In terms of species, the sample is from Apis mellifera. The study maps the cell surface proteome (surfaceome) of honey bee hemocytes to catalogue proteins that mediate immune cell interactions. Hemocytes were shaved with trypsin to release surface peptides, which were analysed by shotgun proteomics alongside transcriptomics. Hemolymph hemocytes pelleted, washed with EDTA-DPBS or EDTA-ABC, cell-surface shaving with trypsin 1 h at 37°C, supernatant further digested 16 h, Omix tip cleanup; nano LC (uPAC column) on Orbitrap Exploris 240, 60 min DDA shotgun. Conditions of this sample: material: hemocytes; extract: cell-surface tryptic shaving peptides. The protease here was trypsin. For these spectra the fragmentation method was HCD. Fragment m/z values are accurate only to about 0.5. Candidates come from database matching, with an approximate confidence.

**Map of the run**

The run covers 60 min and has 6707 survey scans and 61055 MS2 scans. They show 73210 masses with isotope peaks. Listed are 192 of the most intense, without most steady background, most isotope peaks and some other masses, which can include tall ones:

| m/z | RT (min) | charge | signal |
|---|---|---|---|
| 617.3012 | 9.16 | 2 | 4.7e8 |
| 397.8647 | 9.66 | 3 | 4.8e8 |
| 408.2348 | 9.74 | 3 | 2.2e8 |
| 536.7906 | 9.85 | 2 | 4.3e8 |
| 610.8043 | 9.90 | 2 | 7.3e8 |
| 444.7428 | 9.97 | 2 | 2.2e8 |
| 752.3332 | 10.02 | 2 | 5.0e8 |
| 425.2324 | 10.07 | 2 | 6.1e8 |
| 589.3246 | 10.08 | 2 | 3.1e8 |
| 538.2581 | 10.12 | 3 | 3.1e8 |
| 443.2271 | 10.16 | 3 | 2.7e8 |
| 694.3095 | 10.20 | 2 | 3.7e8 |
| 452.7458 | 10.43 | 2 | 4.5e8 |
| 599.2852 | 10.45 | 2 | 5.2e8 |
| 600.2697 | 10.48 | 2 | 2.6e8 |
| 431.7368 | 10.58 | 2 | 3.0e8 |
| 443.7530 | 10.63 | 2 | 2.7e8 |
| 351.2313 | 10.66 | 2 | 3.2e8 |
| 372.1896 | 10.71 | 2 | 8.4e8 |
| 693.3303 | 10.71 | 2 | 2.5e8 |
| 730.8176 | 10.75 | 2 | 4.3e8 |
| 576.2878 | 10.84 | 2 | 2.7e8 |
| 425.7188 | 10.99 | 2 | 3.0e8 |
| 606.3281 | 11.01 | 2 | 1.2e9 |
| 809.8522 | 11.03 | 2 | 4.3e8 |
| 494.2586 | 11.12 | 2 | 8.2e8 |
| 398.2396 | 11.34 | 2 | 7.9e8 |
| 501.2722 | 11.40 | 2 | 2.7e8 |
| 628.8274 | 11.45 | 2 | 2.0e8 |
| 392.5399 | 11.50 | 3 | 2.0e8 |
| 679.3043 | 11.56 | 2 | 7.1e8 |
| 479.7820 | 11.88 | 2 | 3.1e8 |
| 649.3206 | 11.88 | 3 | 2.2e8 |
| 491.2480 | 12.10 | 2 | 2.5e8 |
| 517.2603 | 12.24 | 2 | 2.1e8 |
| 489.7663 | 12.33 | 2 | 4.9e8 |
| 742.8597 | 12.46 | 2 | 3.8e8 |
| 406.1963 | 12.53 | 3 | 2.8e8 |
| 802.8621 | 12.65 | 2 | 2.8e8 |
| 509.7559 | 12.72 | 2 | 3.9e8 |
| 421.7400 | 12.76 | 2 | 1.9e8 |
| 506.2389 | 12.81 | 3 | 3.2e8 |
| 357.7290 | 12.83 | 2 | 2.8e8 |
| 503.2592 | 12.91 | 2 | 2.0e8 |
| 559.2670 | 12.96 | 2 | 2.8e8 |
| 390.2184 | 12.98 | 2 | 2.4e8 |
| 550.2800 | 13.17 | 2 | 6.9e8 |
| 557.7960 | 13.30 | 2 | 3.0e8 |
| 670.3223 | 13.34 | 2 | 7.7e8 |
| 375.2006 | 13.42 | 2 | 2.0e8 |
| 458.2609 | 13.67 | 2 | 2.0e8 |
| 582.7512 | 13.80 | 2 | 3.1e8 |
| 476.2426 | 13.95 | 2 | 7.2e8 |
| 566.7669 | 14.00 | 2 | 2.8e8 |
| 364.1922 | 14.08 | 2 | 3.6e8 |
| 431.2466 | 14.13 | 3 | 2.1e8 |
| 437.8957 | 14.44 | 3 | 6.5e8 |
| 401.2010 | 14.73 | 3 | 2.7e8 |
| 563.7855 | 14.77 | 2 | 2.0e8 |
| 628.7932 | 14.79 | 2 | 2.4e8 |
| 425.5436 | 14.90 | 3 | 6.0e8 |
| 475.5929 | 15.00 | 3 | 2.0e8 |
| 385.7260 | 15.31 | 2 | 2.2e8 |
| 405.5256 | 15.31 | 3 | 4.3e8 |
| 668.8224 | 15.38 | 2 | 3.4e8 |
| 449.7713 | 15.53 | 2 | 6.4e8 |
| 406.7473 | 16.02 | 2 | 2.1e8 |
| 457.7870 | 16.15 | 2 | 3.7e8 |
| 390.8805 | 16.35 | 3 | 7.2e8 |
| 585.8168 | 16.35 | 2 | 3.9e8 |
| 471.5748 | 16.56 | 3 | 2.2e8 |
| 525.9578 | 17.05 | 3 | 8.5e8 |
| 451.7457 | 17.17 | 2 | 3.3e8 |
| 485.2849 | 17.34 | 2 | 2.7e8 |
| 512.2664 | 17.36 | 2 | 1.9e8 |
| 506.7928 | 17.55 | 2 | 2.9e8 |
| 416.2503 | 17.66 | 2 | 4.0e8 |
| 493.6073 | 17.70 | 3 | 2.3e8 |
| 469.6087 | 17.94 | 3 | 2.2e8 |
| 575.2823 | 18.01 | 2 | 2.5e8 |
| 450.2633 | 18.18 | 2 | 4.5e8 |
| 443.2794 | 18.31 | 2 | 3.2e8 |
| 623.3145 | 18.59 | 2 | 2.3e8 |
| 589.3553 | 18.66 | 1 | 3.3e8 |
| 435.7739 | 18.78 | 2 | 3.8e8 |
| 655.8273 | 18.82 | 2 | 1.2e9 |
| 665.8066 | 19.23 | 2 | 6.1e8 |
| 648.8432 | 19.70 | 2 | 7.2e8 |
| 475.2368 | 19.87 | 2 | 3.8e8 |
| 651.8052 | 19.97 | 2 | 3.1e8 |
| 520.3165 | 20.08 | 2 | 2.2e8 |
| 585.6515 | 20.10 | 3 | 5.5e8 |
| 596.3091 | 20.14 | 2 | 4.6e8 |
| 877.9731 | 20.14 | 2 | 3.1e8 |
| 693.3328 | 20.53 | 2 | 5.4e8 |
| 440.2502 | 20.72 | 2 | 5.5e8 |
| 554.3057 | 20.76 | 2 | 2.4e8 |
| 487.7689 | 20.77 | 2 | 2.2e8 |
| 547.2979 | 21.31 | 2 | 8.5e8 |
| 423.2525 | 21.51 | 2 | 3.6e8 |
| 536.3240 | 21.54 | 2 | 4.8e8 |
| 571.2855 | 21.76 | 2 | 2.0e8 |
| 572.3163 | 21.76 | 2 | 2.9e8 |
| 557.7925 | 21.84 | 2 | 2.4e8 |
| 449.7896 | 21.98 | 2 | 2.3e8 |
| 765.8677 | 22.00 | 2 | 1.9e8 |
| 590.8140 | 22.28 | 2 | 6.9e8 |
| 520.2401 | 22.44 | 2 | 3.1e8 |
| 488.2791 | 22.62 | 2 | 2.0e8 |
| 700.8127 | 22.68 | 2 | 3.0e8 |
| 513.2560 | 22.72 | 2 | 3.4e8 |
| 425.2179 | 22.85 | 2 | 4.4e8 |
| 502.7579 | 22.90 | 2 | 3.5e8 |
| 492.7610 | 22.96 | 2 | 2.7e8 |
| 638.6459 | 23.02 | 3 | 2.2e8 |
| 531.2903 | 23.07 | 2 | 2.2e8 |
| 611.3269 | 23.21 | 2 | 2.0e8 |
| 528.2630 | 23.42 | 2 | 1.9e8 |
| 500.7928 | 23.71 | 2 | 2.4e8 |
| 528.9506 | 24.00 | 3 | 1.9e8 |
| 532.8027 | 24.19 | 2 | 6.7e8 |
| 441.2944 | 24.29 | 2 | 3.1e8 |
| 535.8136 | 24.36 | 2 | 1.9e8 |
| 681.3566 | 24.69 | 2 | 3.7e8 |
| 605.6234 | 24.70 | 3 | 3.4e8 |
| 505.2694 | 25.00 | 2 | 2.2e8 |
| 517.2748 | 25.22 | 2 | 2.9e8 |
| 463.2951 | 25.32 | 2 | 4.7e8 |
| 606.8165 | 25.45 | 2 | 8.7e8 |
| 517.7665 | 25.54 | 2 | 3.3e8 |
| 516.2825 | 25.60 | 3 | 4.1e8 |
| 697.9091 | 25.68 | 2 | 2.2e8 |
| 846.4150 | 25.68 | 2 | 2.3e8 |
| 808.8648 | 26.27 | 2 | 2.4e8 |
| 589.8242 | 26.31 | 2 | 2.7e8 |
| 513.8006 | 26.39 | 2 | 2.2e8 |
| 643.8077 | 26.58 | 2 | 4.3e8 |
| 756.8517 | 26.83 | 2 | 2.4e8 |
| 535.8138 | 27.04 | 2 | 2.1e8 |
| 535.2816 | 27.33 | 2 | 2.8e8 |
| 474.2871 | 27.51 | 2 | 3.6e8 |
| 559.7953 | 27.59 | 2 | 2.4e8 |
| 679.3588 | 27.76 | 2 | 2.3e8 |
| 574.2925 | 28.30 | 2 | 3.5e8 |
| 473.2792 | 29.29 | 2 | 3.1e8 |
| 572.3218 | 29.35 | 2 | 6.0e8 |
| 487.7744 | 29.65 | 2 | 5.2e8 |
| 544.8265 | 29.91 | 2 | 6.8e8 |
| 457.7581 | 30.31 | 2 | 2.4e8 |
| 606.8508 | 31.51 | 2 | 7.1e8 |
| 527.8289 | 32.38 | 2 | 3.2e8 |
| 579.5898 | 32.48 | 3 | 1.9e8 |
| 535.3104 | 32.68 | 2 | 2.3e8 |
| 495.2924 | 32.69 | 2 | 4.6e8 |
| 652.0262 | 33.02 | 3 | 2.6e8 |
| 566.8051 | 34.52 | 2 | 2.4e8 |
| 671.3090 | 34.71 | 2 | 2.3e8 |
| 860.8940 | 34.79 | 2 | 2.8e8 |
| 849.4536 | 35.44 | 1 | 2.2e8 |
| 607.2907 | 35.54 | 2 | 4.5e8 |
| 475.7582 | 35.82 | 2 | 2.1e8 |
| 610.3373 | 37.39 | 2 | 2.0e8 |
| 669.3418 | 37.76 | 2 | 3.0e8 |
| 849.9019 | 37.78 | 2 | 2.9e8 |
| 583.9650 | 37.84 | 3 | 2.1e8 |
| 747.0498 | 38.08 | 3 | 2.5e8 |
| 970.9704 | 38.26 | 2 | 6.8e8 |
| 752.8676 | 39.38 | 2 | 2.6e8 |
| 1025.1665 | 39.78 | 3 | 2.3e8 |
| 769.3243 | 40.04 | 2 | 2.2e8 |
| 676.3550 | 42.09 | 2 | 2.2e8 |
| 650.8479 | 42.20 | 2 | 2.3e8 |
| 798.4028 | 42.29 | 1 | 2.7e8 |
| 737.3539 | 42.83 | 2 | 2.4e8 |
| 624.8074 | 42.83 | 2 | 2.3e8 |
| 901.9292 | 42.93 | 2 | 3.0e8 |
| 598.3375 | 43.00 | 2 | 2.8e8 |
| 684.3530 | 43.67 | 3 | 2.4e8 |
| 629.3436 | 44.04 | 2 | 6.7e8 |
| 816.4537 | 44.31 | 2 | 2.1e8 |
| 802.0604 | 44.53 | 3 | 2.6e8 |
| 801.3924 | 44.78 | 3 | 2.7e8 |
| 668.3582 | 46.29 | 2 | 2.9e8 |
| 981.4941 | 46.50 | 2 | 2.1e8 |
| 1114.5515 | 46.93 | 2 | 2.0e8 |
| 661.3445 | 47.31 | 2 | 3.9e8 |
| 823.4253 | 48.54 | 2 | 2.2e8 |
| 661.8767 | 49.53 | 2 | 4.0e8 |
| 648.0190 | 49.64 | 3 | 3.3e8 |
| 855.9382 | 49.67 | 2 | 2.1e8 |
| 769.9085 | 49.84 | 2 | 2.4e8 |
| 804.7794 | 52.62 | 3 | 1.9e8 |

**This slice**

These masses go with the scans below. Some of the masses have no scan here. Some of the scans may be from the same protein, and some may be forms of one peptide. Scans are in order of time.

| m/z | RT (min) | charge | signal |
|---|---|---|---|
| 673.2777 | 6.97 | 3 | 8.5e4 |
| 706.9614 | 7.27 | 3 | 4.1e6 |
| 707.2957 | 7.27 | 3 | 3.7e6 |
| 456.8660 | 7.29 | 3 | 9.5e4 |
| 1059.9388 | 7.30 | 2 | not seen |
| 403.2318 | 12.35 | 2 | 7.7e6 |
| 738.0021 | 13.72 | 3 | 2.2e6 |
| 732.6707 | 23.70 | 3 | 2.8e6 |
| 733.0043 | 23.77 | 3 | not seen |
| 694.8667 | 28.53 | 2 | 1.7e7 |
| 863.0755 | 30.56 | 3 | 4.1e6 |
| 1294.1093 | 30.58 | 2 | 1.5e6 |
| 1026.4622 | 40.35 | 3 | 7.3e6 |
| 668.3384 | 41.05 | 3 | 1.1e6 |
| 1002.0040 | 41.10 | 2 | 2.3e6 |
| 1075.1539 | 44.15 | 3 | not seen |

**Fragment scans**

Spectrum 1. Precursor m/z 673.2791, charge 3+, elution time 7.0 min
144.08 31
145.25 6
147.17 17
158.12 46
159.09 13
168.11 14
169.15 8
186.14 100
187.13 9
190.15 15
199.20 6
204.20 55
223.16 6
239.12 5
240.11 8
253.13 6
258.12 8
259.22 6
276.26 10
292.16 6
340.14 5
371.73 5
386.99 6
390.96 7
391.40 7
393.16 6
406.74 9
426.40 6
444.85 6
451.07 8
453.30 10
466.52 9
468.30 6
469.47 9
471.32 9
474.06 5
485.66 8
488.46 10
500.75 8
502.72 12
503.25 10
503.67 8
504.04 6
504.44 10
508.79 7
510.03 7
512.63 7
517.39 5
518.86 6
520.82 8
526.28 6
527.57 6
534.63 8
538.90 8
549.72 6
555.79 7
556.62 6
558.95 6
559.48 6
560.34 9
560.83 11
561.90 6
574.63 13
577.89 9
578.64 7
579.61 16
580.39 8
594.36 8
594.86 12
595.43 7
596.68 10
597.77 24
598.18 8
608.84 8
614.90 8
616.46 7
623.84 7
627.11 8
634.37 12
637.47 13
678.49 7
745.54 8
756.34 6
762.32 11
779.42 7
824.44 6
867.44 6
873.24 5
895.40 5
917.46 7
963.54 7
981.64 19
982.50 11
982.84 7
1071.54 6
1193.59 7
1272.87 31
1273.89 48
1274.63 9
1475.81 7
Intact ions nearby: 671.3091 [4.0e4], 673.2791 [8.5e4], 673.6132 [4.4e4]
Peptide candidates: {"NASAEDTHDDTVQENDEK": "99%"}
From: Heterogeneous nuclear ribonucleoprotein U-like protein 1 (408497, A0A7M7R5A5)
Fragment ions: y1 at 147.17, a2 at 158.12, b2-H2O at 168.11, b2 at 186.14, y2-H2O at 258.12, y2 at 276.26, y3 at 391.40, b9++ at 471.32, a6 at 560.34, b11++ at 579.61, y10++ at 596.68, y5 at 634.37, y6 at 762.32

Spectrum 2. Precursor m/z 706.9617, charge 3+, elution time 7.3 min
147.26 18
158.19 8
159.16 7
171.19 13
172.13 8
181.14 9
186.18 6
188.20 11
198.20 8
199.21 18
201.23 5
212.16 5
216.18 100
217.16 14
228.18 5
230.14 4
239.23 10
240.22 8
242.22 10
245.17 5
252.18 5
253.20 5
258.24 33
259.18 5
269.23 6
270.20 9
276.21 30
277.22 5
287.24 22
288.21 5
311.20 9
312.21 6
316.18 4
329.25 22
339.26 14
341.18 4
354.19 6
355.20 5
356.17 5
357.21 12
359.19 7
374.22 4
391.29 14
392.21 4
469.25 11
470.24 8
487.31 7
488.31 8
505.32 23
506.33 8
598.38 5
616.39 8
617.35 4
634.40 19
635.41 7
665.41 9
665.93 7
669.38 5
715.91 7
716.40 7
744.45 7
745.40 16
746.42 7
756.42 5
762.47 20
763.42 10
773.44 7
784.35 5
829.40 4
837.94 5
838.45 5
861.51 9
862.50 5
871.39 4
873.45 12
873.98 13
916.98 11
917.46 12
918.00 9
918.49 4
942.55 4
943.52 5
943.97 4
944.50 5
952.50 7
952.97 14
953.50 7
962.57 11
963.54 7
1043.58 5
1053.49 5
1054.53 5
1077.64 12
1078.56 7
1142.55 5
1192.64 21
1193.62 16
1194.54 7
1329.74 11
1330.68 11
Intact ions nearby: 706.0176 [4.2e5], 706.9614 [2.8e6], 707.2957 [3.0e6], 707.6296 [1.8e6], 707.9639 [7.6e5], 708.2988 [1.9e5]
Relative to scan 1, this peptide measures about 101.05 Da heavier. Shared peaks include that scan's y1, y2, y3, y5 and y6. Shifted by that mass: that scan's b2 to 287.24 (b3 here).
Peptide candidates: {"TNASAEDTHDDTVQENDEK": "99%"}
From: Heterogeneous nuclear ribonucleoprotein U-like protein 1 (408497, A0A7M7R5A5)
Fragment ions: y1 at 147.26, a2 at 188.20, b2-H2O at 198.20, b2-NH3 at 199.21, b2 at 216.18, y2-H2O at 258.24, b3-H2O at 269.23, b3-NH3 at 270.20, y2 at 276.21, b3 at 287.24, b4-NH3 at 357.21, y3 at 391.29, y3 13C at 392.21, y4-H2O at 487.31, y4-NH3 at 488.31, y4 at 505.32, y4 13C at 506.33, y5-H2O at 616.39, y5 at 634.40, y5 13C at 635.41, y11++ at 665.41, y12++ at 715.91, y6-H2O at 744.45, y6-NH3 at 745.40, y6-NH3 13C at 746.42, y6 at 762.47, y6 13C at 763.42, y14++ at 837.94, y7 at 861.51, y7 13C at 862.50, y15++ at 873.45, y16++ at 916.98, y17++ at 952.50, y8 at 962.57, y8 13C at 963.54, y9 at 1077.64, y9 13C at 1078.56, y10 at 1192.64, y10 13C at 1193.62, y11 at 1329.74, y11 13C at 1330.68

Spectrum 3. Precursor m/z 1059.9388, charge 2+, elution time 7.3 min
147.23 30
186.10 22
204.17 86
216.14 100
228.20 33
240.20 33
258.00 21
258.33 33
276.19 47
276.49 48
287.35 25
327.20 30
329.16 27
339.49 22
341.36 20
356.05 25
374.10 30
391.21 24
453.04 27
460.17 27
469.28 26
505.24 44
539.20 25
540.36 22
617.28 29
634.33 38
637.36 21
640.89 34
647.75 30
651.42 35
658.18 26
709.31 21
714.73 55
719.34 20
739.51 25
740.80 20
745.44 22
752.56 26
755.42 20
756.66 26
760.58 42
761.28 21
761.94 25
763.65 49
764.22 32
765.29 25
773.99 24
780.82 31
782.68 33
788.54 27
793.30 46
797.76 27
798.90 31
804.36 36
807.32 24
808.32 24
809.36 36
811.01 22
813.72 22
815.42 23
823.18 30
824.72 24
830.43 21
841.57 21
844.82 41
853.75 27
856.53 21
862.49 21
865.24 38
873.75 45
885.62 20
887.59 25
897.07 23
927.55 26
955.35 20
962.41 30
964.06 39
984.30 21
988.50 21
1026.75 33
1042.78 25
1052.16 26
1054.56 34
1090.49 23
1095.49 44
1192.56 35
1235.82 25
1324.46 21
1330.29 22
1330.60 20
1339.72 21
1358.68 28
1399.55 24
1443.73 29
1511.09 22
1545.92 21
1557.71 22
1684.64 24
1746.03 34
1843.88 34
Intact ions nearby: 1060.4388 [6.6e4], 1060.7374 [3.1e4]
Same neutral mass as scan 2, at another charge and at about the same time. The peaks in common include that scan's y1, y2, y3, y4, y5, y8, y10 and y15++.
Peptide candidates: {"TNASAEDTHDDTVQENDEK": "99%"}
From: Heterogeneous nuclear ribonucleoprotein U-like protein 1 (408497, A0A7M7R5A5)
Fragment ions: y1 at 147.23, b2 at 216.14, y2 at 276.19, b4 at 374.10, y3 at 391.21, y4 at 505.24, y9++ at 539.20, y5-NH3 at 617.28, y5 at 634.33, y6-NH3 at 745.44, y15++ at 873.75, b9 at 927.55, y8 at 962.41, y10 at 1192.56, b17 at 1843.88

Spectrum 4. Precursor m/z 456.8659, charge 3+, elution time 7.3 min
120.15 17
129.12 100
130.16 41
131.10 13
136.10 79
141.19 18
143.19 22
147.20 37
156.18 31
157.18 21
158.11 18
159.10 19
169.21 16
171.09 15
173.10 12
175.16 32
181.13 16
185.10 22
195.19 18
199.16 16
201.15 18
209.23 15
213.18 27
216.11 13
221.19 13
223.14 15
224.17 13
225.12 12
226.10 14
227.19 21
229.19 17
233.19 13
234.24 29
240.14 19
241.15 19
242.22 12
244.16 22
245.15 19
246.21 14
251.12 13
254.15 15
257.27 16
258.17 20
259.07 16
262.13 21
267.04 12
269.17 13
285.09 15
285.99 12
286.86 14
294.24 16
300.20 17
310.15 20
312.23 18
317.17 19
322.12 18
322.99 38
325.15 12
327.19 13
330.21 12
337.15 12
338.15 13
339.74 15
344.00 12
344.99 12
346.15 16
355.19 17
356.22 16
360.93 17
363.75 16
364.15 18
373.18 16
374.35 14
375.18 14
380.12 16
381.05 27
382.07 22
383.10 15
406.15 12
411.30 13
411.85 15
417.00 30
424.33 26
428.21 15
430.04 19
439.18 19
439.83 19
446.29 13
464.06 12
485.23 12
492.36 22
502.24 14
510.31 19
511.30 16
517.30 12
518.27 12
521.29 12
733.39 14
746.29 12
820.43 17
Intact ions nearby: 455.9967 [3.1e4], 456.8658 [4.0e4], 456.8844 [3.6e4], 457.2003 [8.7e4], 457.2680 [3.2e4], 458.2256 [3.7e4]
Peptide candidates: {"KEDEEDIEM[Oxidation]SK": "95%"}
From: Heterogeneous nuclear ribonucleoprotein U-like protein 1 (408497, A0A7M7R5A5)
Fragment ions: y1-H2O at 129.12, y1 at 147.20, y2 at 234.24, b2 at 258.17, y5++ at 312.23, b3 at 373.18, b4 at 502.24, y4 at 510.31, b6 at 746.29

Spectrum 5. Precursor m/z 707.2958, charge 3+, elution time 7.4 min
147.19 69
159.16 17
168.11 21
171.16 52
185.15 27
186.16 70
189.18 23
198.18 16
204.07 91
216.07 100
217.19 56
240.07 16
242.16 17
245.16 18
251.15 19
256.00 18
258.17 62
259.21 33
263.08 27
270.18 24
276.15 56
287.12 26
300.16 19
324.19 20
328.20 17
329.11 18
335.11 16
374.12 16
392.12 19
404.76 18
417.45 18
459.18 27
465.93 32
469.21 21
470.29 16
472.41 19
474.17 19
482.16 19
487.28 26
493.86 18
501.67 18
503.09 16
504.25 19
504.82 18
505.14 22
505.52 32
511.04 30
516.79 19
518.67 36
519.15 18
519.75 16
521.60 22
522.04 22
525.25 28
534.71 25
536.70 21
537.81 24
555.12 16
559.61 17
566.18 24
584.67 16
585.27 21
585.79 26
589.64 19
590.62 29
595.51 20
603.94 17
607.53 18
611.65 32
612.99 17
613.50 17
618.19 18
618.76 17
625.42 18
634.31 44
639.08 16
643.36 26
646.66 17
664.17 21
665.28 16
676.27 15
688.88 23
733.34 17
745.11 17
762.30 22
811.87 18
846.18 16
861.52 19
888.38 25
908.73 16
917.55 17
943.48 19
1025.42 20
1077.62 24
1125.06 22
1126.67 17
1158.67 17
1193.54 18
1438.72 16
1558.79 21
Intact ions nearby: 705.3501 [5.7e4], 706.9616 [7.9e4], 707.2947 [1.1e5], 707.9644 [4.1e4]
Peptide candidates: {"TNASAEDTHDDTVQENDEK isolated at M+1": "99%"}
From: Heterogeneous nuclear ribonucleoprotein U-like protein 1 (408497, A0A7M7R5A5)
Fragment ions: y1 at 147.19, b2 at 216.07, y2-H2O at 258.17, y2 at 276.15, b3 at 287.12, y4 at 505.14, b10++ at 522.04, y16+++ at 611.65, y5 at 634.31, y6 at 762.30, y7 at 861.52, y9 at 1077.62

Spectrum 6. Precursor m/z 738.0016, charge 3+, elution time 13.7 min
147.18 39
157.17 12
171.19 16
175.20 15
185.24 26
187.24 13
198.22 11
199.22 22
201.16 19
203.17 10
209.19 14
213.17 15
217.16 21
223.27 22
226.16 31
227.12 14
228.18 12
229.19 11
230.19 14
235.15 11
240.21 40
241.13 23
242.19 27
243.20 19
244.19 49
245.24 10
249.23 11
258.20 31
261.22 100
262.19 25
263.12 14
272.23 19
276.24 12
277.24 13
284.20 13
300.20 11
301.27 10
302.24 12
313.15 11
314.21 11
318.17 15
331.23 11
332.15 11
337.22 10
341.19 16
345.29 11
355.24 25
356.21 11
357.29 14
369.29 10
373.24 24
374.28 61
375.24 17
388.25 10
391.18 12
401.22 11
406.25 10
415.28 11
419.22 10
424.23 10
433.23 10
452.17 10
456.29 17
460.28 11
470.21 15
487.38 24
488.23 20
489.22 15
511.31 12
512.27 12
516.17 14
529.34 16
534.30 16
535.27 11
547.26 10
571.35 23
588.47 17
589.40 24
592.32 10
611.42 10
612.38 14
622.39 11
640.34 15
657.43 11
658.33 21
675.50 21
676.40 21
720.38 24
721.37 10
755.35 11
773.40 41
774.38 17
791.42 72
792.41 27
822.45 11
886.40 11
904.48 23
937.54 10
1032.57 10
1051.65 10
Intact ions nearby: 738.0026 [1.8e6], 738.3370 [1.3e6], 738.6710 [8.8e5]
Peptide candidates: {"EKDTDSDIQENDM[Oxidation]STIINK": "99%"}
From: Heterogeneous nuclear ribonucleoprotein U-like protein 1 (408497, A0A7M7R5A5)
Fragment ions: y1 at 147.18, a2 at 230.19, b2-H2O at 240.21, y4++ or y2-NH3 at 244.19, b2 at 258.20, y2 at 261.22, a3 at 345.29, b3-H2O at 355.24, y3-NH3 at 357.29, b3 at 373.24, y3 at 374.28, y3 13C at 375.24, b4-H2O at 456.29, y4 at 487.38, y5 at 588.47, b5 at 589.40, y6-H2O at 657.43, b6-H2O at 658.33, y6 at 675.50, b7-H2O at 773.40, b7 at 791.42, b7 13C at 792.41, y7 at 822.45, b8-H2O at 886.40, b8 at 904.48, y8 at 937.54, b9 at 1032.57, y9 at 1051.65

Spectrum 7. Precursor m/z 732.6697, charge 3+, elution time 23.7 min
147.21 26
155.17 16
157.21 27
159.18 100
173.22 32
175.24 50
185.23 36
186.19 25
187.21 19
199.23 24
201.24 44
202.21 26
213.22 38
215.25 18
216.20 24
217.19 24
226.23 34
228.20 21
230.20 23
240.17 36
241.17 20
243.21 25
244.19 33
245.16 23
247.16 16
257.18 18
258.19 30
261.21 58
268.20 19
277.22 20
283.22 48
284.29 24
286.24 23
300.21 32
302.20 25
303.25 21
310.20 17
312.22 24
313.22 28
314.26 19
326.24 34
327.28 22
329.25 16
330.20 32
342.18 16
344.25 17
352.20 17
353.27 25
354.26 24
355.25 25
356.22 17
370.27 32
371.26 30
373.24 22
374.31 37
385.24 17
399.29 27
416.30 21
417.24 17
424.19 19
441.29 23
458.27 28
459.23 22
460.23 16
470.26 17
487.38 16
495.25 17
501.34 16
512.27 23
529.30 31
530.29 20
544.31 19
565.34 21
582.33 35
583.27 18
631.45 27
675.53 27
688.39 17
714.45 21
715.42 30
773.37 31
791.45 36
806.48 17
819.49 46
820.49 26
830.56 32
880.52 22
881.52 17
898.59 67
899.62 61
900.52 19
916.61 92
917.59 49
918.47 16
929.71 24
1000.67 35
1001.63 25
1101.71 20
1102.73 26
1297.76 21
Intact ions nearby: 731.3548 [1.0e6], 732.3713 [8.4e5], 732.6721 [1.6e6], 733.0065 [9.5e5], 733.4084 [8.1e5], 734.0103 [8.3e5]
Against scan 6, this peptide measures about 16.00 Da lighter. Recurring here: scan 6's b2, b3, b7, y1, y2, y3, y4 and y6. Moved by the same mass: that scan's y7 to 806.48.
Peptide candidates: {"EKDTDSDIQENDMSTIINK": "99%"}
From: Heterogeneous nuclear ribonucleoprotein U-like protein 1 (408497, A0A7M7R5A5)
Fragment ions: y1 at 147.21, a2 at 230.20, b2-H2O at 240.17, y2-H2O at 243.21, y4++ or y2-NH3 at 244.19, b2 at 258.19, y2 at 261.21, b3-H2O at 355.25, b3 at 373.24, y3 at 374.31, y4 at 487.38, y6 at 675.53, b7-H2O at 773.37, b7 at 791.45, y7 at 806.48

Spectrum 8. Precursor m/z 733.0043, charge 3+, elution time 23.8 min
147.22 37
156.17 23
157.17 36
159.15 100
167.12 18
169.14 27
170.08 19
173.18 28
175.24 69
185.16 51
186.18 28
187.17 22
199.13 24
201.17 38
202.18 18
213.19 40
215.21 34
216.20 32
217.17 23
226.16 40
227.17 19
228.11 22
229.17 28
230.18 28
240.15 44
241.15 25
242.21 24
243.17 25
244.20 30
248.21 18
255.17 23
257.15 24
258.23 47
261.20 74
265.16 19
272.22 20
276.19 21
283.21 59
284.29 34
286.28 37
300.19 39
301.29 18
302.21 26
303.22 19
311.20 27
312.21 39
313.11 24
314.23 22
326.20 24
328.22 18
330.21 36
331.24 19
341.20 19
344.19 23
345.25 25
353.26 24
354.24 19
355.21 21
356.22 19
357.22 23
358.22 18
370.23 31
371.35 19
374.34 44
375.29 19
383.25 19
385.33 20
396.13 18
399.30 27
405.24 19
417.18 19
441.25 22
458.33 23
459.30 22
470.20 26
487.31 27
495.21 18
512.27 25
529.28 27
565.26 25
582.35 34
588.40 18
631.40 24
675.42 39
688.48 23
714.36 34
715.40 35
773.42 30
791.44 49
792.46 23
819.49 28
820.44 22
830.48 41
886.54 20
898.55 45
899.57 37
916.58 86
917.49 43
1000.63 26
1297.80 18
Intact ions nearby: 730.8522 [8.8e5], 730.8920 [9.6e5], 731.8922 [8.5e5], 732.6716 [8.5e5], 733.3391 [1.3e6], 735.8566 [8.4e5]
Peptide candidates: {"EKDTDSDIQENDMSTIINK isolated at M+1": "99%"}
From: Heterogeneous nuclear ribonucleoprotein U-like protein 1 (408497, A0A7M7R5A5)
Fragment ions: y1 at 147.22, a2 at 230.18, y4++ or y2-NH3 at 244.20, b2 at 258.23, y2 at 261.20, a3 at 345.25, b3-H2O at 355.21, y3 at 374.34, y4 at 487.31, y5 at 588.40, y6 at 675.42, b7-H2O at 773.42, b7 at 791.44, b7 13C at 792.46

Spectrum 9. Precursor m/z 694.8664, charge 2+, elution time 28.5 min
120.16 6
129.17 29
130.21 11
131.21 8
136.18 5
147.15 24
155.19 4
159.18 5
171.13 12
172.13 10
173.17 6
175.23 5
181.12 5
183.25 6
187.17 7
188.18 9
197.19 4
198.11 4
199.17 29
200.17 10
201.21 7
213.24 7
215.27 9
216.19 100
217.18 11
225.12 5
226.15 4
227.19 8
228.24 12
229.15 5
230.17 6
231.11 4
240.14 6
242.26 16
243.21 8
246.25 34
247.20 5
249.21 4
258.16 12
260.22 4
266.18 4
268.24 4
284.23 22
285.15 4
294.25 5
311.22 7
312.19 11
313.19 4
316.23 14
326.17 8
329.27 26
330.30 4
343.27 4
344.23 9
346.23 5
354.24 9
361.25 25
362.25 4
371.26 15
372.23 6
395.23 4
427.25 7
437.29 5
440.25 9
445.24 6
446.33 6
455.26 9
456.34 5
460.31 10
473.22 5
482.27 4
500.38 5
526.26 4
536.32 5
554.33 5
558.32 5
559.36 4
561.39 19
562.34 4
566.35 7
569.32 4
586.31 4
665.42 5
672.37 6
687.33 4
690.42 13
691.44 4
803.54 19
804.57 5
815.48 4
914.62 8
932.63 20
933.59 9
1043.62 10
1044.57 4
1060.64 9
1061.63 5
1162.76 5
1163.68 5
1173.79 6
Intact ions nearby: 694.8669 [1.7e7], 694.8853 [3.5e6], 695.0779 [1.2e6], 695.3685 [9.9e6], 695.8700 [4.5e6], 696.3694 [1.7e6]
Peptide candidates: {"TNLQELETVDVK": "99%"}
From: Heterogeneous nuclear ribonucleoprotein U-like protein 1 (408497, A0A7M7R5A5)
Fragment ions: y1-H2O at 129.17, y1 at 147.15, a2 at 188.18, b2-NH3 at 199.17, b2 at 216.19, y2-H2O at 228.24, y2 at 246.25, b3-H2O at 311.22, b3-NH3 at 312.19, b3 at 329.27, y3-H2O at 343.27, y3-NH3 at 344.23, y3 at 361.25, y3 13C at 362.25, b4-NH3 at 440.25, y4 at 460.31, a5 at 558.32, y5 at 561.39, y5 13C at 562.34, b5-NH3 at 569.32, b5 at 586.31, y6-H2O at 672.37, y6 at 690.42, y6 13C at 691.44, y7 at 803.54, y7 13C at 804.57, y8-H2O at 914.62, y8 at 932.63, y8 13C at 933.59, y9-NH3 at 1043.62, y9-NH3 13C at 1044.57, y9 at 1060.64, y9 13C at 1061.63, y10 at 1173.79

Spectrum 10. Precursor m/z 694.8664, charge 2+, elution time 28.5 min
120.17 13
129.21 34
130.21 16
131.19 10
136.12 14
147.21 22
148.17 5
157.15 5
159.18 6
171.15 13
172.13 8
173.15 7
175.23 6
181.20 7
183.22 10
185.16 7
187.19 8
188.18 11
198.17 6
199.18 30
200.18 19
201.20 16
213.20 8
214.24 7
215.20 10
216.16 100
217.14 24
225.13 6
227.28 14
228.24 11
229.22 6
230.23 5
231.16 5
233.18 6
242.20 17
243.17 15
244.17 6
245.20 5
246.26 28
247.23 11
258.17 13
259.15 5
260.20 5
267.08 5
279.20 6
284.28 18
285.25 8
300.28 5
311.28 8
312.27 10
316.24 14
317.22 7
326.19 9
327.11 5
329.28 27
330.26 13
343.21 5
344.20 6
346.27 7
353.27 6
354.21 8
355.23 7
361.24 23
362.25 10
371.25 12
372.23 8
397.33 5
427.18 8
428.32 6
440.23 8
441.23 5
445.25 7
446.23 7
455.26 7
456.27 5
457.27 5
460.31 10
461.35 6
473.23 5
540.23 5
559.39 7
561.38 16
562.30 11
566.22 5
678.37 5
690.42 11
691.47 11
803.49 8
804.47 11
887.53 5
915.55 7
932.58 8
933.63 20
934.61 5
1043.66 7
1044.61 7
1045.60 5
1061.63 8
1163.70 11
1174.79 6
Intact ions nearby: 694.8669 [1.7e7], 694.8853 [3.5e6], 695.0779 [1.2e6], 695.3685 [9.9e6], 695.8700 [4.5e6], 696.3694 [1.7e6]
The same precursor as scan 9 and at about the same time. Shared peaks include scan 9's y1, y2, y3, y4, y5, y6, y7 and y8.
Peptide candidates: {"TNLQELETVDVK": "99%"}
From: Heterogeneous nuclear ribonucleoprotein U-like protein 1 (408497, A0A7M7R5A5)
Fragment ions: y1-H2O at 129.21, y1 at 147.21, a2 at 188.18, b2-H2O at 198.17, b2-NH3 at 199.18, b2 at 216.16, y2 at 246.26, b3-H2O at 311.28, b3-NH3 at 312.27, b3 at 329.28, y3-H2O at 343.21, y3-NH3 at 344.20, y3 at 361.24, b4-NH3 at 440.23, b4 at 457.27, y4 at 460.31, y5 at 561.38, y6 at 690.42, y7 at 803.49, y8-NH3 at 915.55, y8 at 932.58, y9-NH3 at 1043.66

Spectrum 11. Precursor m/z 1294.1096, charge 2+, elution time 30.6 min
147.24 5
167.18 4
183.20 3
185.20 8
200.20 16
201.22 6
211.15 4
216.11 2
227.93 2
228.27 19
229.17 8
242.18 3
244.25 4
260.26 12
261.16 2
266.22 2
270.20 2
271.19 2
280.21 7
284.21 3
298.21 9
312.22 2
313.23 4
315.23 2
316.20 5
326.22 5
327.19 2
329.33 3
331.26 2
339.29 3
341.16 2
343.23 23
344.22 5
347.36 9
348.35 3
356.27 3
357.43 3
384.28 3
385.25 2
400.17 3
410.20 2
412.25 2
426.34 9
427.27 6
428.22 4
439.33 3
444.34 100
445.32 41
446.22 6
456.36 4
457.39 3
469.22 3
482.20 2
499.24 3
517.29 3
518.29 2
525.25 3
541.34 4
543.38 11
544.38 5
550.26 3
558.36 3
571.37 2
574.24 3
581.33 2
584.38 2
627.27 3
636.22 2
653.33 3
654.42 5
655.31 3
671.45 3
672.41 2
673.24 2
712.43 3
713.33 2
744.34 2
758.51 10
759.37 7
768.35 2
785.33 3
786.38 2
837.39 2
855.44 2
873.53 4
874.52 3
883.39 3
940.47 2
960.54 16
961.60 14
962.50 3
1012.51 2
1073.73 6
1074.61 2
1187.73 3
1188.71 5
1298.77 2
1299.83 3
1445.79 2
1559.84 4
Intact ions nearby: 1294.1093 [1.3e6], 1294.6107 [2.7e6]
Peptide candidates: {"NIDLSENNENEQNISDSQVPSIK": "99%"}
From: Heterogeneous nuclear ribonucleoprotein U-like protein 1 (408497, A0A7M7R5A5)
Fragment ions: y1 at 147.24, a2 at 200.20, b2-NH3 at 211.15, b2 at 228.27, y2 at 260.26, a3 at 315.23, b3-NH3 at 326.22, y3-H2O at 329.33, b3 at 343.23, y3 at 347.36, y4-H2O at 426.34, b4-NH3 at 439.33, y4 at 444.34, y4 13C at 445.32, b4 at 456.36, b5-H2O at 525.25, b5 or y5 at 543.38, y6 at 671.45, b6 at 672.41, y7 at 758.51, b7-H2O at 768.35, y8 at 873.53, b8-NH3 at 883.39, y9 at 960.54, b9-NH3 at 1012.51, y10 at 1073.73, y10 13C at 1074.61, y11 at 1187.73, y12-NH3 at 1298.77

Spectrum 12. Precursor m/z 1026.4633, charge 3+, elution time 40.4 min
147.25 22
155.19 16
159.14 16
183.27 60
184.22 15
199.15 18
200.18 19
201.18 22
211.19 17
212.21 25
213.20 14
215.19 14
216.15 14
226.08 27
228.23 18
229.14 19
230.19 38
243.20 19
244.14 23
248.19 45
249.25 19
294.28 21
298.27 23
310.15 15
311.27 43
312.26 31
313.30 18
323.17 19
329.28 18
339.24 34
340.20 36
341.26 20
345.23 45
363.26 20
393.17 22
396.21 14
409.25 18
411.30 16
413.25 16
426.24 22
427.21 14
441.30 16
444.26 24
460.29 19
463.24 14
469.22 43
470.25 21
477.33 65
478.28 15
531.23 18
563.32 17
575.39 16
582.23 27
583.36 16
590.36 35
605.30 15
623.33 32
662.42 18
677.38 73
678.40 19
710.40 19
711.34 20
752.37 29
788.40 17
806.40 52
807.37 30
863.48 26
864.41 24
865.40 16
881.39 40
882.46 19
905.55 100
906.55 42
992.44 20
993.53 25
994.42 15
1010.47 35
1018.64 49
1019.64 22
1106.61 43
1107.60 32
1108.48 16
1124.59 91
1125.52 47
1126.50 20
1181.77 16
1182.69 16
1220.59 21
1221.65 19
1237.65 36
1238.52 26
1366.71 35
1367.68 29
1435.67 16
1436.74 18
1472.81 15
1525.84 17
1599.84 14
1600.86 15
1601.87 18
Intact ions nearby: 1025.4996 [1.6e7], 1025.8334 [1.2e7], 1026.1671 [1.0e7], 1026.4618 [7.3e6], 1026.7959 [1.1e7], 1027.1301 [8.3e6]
Peptide candidates: {"ENIEHEEENIESVDNDYIVESINDTK": "99%"}
From: Heterogeneous nuclear ribonucleoprotein U-like protein 1 (408497, A0A7M7R5A5)
Fragment ions: y1 at 147.25, a2 at 216.15, y2-H2O at 230.19, b2 at 244.14, y2 at 248.19, a3 at 329.28, b3-H2O or y6++ at 339.24, b3-NH3 at 340.20, y3-H2O at 345.23, y3 at 363.26, b7++ at 441.30, y4-NH3 at 460.29, b4-NH3 at 469.22, y4 at 477.33, y4 13C at 478.28, y5 at 590.36, b5-H2O at 605.30, b5 at 623.33, y6 at 677.38, y6 13C at 678.40, b6 at 752.37, y7-H2O at 788.40, y7 at 806.40, y7 13C at 807.37, b7-H2O at 863.48, b7 at 881.39, b7 13C at 882.46, y8 at 905.55, y8 13C at 906.55, b8-H2O at 992.44, b8 at 1010.47, y9 at 1018.64, y9 13C at 1019.64, b9 at 1124.59, b9 13C at 1125.52, y10 at 1181.77, b10-NH3 at 1220.59, b10-NH3 13C at 1221.65, b10 at 1237.65, b10 13C at 1238.52, b11 at 1366.71, b11 13C at 1367.68, b12-H2O at 1435.67, y13 at 1525.84

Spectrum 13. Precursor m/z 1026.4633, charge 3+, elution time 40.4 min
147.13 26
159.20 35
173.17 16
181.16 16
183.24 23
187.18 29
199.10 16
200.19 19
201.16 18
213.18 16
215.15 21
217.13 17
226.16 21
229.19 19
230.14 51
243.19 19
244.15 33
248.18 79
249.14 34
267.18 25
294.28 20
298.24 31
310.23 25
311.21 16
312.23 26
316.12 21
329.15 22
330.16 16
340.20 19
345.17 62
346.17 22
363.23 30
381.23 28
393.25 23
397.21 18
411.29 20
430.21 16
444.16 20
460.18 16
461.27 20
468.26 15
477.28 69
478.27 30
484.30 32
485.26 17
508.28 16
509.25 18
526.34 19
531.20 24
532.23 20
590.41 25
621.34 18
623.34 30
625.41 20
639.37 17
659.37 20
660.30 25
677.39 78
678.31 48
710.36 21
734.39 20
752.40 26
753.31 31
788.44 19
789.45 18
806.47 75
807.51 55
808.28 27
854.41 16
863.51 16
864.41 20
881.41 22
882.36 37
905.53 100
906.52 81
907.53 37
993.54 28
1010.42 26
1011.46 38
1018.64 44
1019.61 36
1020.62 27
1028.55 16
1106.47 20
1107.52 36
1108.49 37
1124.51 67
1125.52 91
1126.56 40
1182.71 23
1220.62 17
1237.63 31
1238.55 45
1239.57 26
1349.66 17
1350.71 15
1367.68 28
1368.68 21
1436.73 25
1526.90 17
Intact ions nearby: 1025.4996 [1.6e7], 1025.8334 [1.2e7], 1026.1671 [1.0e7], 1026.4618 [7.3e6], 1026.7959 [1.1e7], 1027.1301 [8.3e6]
The same precursor as scan 12 and at about the same time. Recurring here: that scan's y2, y3, y4, y5, y6, y7, y8 and y9.
Peptide candidates: {"ENIEHEEENIESVDNDYIVESINDTK": "99%"}
From: Heterogeneous nuclear ribonucleoprotein U-like protein 1 (408497, A0A7M7R5A5)
Fragment ions: y1 at 147.13, b2-H2O at 226.16, b2 at 244.15, y2 at 248.18, b5++ at 312.23, a3 at 329.15, b3-NH3 at 340.20, y3 at 363.23, b4-H2O at 468.26, y4 at 477.28, y4 13C at 478.27, y5 at 590.41, b5 at 623.34, y6-H2O at 659.37, y6 at 677.39, b6-H2O at 734.39, b6 at 752.40, y7-H2O at 788.44, y7 at 806.47, b7-NH3 at 864.41, b7 at 881.41, y8 at 905.53, b8 at 1010.42, y9 at 1018.64, b9-H2O at 1106.47, b9-NH3 at 1107.52, b9 at 1124.51, b10 at 1237.63

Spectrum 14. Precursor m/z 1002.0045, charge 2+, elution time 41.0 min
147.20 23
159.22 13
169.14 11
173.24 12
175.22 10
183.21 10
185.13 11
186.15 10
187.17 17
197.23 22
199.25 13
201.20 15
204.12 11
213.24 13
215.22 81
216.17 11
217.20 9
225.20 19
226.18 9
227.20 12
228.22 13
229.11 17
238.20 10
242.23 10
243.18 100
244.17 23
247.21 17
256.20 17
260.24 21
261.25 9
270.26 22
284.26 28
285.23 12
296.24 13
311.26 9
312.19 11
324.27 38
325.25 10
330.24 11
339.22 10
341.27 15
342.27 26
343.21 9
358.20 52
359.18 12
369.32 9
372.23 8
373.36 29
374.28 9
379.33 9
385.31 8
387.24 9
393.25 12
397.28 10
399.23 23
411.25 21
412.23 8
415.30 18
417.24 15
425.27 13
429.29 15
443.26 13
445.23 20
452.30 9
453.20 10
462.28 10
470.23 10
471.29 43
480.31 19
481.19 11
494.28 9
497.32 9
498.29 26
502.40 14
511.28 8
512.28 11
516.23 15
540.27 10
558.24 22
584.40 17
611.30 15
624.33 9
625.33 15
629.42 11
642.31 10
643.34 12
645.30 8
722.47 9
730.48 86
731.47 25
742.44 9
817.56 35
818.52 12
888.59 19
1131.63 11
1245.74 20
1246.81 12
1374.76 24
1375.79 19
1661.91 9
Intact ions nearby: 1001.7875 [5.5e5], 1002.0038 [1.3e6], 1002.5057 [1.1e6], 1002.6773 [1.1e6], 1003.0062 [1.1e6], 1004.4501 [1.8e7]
Peptide candidates: {"ELVSSIENENASPMEIIK": "99%"}
From: Heterogeneous nuclear ribonucleoprotein U-like protein 1 (408497, A0A7M7R5A5)
Fragment ions: y1 at 147.20, a2 at 215.22, b2-H2O at 225.20, y2-H2O at 242.23, b2 at 243.18, y2 at 260.24, b3-H2O at 324.27, b3 at 342.27, y3 at 373.36, y3 13C at 374.28, b4-H2O at 411.25, b4 at 429.29, b5-H2O at 498.29, y4 at 502.40, b5 at 516.23, b6 at 629.42, y6 at 730.48, y6 13C at 731.47, y7 at 817.56, y7 13C at 818.52, y8 at 888.59, y10 at 1131.63, y11 at 1245.74, y11 13C at 1246.81, y12 at 1374.76, y12 13C at 1375.79, y15 at 1661.91

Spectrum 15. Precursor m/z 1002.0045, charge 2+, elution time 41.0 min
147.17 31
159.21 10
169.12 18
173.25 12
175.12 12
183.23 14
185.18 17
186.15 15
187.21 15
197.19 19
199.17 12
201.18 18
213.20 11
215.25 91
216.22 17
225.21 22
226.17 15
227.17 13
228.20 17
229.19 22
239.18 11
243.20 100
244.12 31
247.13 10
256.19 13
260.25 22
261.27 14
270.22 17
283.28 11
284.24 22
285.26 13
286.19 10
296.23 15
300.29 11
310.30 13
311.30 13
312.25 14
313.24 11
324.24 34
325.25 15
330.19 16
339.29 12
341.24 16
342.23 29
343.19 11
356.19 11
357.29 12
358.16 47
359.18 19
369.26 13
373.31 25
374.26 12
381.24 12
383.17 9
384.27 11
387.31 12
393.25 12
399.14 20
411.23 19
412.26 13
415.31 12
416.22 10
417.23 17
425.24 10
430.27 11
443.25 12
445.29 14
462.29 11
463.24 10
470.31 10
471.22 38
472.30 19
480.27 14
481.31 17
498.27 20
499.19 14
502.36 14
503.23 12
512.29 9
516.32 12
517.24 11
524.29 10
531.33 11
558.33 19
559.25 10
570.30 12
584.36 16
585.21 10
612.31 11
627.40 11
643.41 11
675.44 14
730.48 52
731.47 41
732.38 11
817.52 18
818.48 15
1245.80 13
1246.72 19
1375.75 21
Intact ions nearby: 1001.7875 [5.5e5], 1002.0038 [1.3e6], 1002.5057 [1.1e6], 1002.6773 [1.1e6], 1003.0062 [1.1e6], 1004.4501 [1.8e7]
Same precursor as scan 14 and at about the same time. Recurring here: scan 14's b5, y1, y2, y3, y4, y6, y7 and y11.
Peptide candidates: {"ELVSSIENENASPMEIIK": "99%"}
From: Heterogeneous nuclear ribonucleoprotein U-like protein 1 (408497, A0A7M7R5A5)
Fragment ions: y1 at 147.17, a2 at 215.25, b2-H2O at 225.21, b2 at 243.20, y2 at 260.25, b3-H2O at 324.24, b3 at 342.23, y3 at 373.31, b4-H2O at 411.23, b5-H2O at 498.27, y4 at 502.36, b5 at 516.32, y6 at 730.48, y7 at 817.52, y11 at 1245.80

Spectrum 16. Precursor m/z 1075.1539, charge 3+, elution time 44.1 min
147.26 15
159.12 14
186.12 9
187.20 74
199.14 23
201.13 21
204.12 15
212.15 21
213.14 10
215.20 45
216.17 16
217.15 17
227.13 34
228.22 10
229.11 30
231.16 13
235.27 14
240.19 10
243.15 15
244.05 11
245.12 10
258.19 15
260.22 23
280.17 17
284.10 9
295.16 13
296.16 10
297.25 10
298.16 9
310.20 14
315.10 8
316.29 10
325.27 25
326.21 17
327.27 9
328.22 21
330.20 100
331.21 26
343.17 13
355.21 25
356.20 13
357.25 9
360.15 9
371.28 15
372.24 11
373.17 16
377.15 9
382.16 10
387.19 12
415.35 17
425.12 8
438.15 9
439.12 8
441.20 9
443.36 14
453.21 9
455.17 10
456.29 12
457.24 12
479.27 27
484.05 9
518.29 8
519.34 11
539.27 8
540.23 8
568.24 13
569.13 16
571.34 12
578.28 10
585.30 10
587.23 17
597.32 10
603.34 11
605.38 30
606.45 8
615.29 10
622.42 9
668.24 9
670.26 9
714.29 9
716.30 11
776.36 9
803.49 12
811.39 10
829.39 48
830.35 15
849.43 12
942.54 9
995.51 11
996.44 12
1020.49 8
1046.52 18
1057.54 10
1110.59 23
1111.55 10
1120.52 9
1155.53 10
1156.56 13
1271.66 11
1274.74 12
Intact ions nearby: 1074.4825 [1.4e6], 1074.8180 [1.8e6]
Peptide candidates: {"TIDIPETEEQDLLEEQDIDM[Oxidation]NESEELK isolated at M+2": "95%"}
From: Heterogeneous nuclear ribonucleoprotein U-like protein 1 (408497, A0A7M7R5A5)
Fragment ions: y1 at 147.26, a2 at 187.20, b2 at 215.20, y2 at 260.22, b3 at 330.20, y3-H2O at 371.28, a4 at 415.35, b4 at 443.36, y4 at 518.29, y5 at 605.38, y5 13C at 606.45, b16++ at 942.54, y8 at 995.51, y9 at 1110.59, y9 13C at 1111.55, b10 at 1156.56, b11 at 1271.66

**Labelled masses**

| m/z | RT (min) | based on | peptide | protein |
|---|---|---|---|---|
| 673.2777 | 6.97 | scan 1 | NASAEDTHDDTVQENDEK | Heterogeneous nuclear ribonucleoprotein U-like protein 1 (A0A7M7R5A5) |
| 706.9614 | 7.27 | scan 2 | TNASAEDTHDDTVQENDEK | Heterogeneous nuclear ribonucleoprotein U-like protein 1 (A0A7M7R5A5) |
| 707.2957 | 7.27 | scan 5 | TNASAEDTHDDTVQENDEK isolated at M+1 | Heterogeneous nuclear ribonucleoprotein U-like protein 1 (A0A7M7R5A5) |
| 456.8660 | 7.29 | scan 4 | KEDEEDIEM[Oxidation]SK | Heterogeneous nuclear ribonucleoprotein U-like protein 1 (A0A7M7R5A5) |
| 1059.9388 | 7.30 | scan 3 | TNASAEDTHDDTVQENDEK | Heterogeneous nuclear ribonucleoprotein U-like protein 1 (A0A7M7R5A5) |
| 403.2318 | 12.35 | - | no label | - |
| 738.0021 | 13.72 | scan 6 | EKDTDSDIQENDM[Oxidation]STIINK | Heterogeneous nuclear ribonucleoprotein U-like protein 1 (A0A7M7R5A5) |
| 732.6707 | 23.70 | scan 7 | EKDTDSDIQENDMSTIINK | Heterogeneous nuclear ribonucleoprotein U-like protein 1 (A0A7M7R5A5) |
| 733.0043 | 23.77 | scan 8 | EKDTDSDIQENDMSTIINK isolated at M+1 | Heterogeneous nuclear ribonucleoprotein U-like protein 1 (A0A7M7R5A5) |
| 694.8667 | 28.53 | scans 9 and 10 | TNLQELETVDVK | Heterogeneous nuclear ribonucleoprotein U-like protein 1 (A0A7M7R5A5) |
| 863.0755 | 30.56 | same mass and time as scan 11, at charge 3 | NIDLSENNENEQNISDSQVPSIK | Heterogeneous nuclear ribonucleoprotein U-like protein 1 (A0A7M7R5A5) |
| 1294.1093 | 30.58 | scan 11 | NIDLSENNENEQNISDSQVPSIK | Heterogeneous nuclear ribonucleoprotein U-like protein 1 (A0A7M7R5A5) |
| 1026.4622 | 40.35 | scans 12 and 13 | ENIEHEEENIESVDNDYIVESINDTK | Heterogeneous nuclear ribonucleoprotein U-like protein 1 (A0A7M7R5A5) |
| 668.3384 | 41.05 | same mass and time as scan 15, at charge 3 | ELVSSIENENASPMEIIK | Heterogeneous nuclear ribonucleoprotein U-like protein 1 (A0A7M7R5A5) |
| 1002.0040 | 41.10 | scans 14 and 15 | ELVSSIENENASPMEIIK | Heterogeneous nuclear ribonucleoprotein U-like protein 1 (A0A7M7R5A5) |
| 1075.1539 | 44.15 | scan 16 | TIDIPETEEQDLLEEQDIDM[Oxidation]NESEELK isolated at M+2 | Heterogeneous nuclear ribonucleoprotein U-like protein 1 (A0A7M7R5A5) |

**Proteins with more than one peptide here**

- Scans 1, 2, 3, 4, 5, 6, 7, 8, 9, 10, 11, 12, 13, 14, 15 and 16: 9 peptides of Heterogeneous nuclear ribonucleoprotein U-like protein 1 (408497, A0A7M7R5A5). These scans cover residues 50-68, 212-229, 235-257, 296-326, 337-389 and 413-423 of its 1088 residues.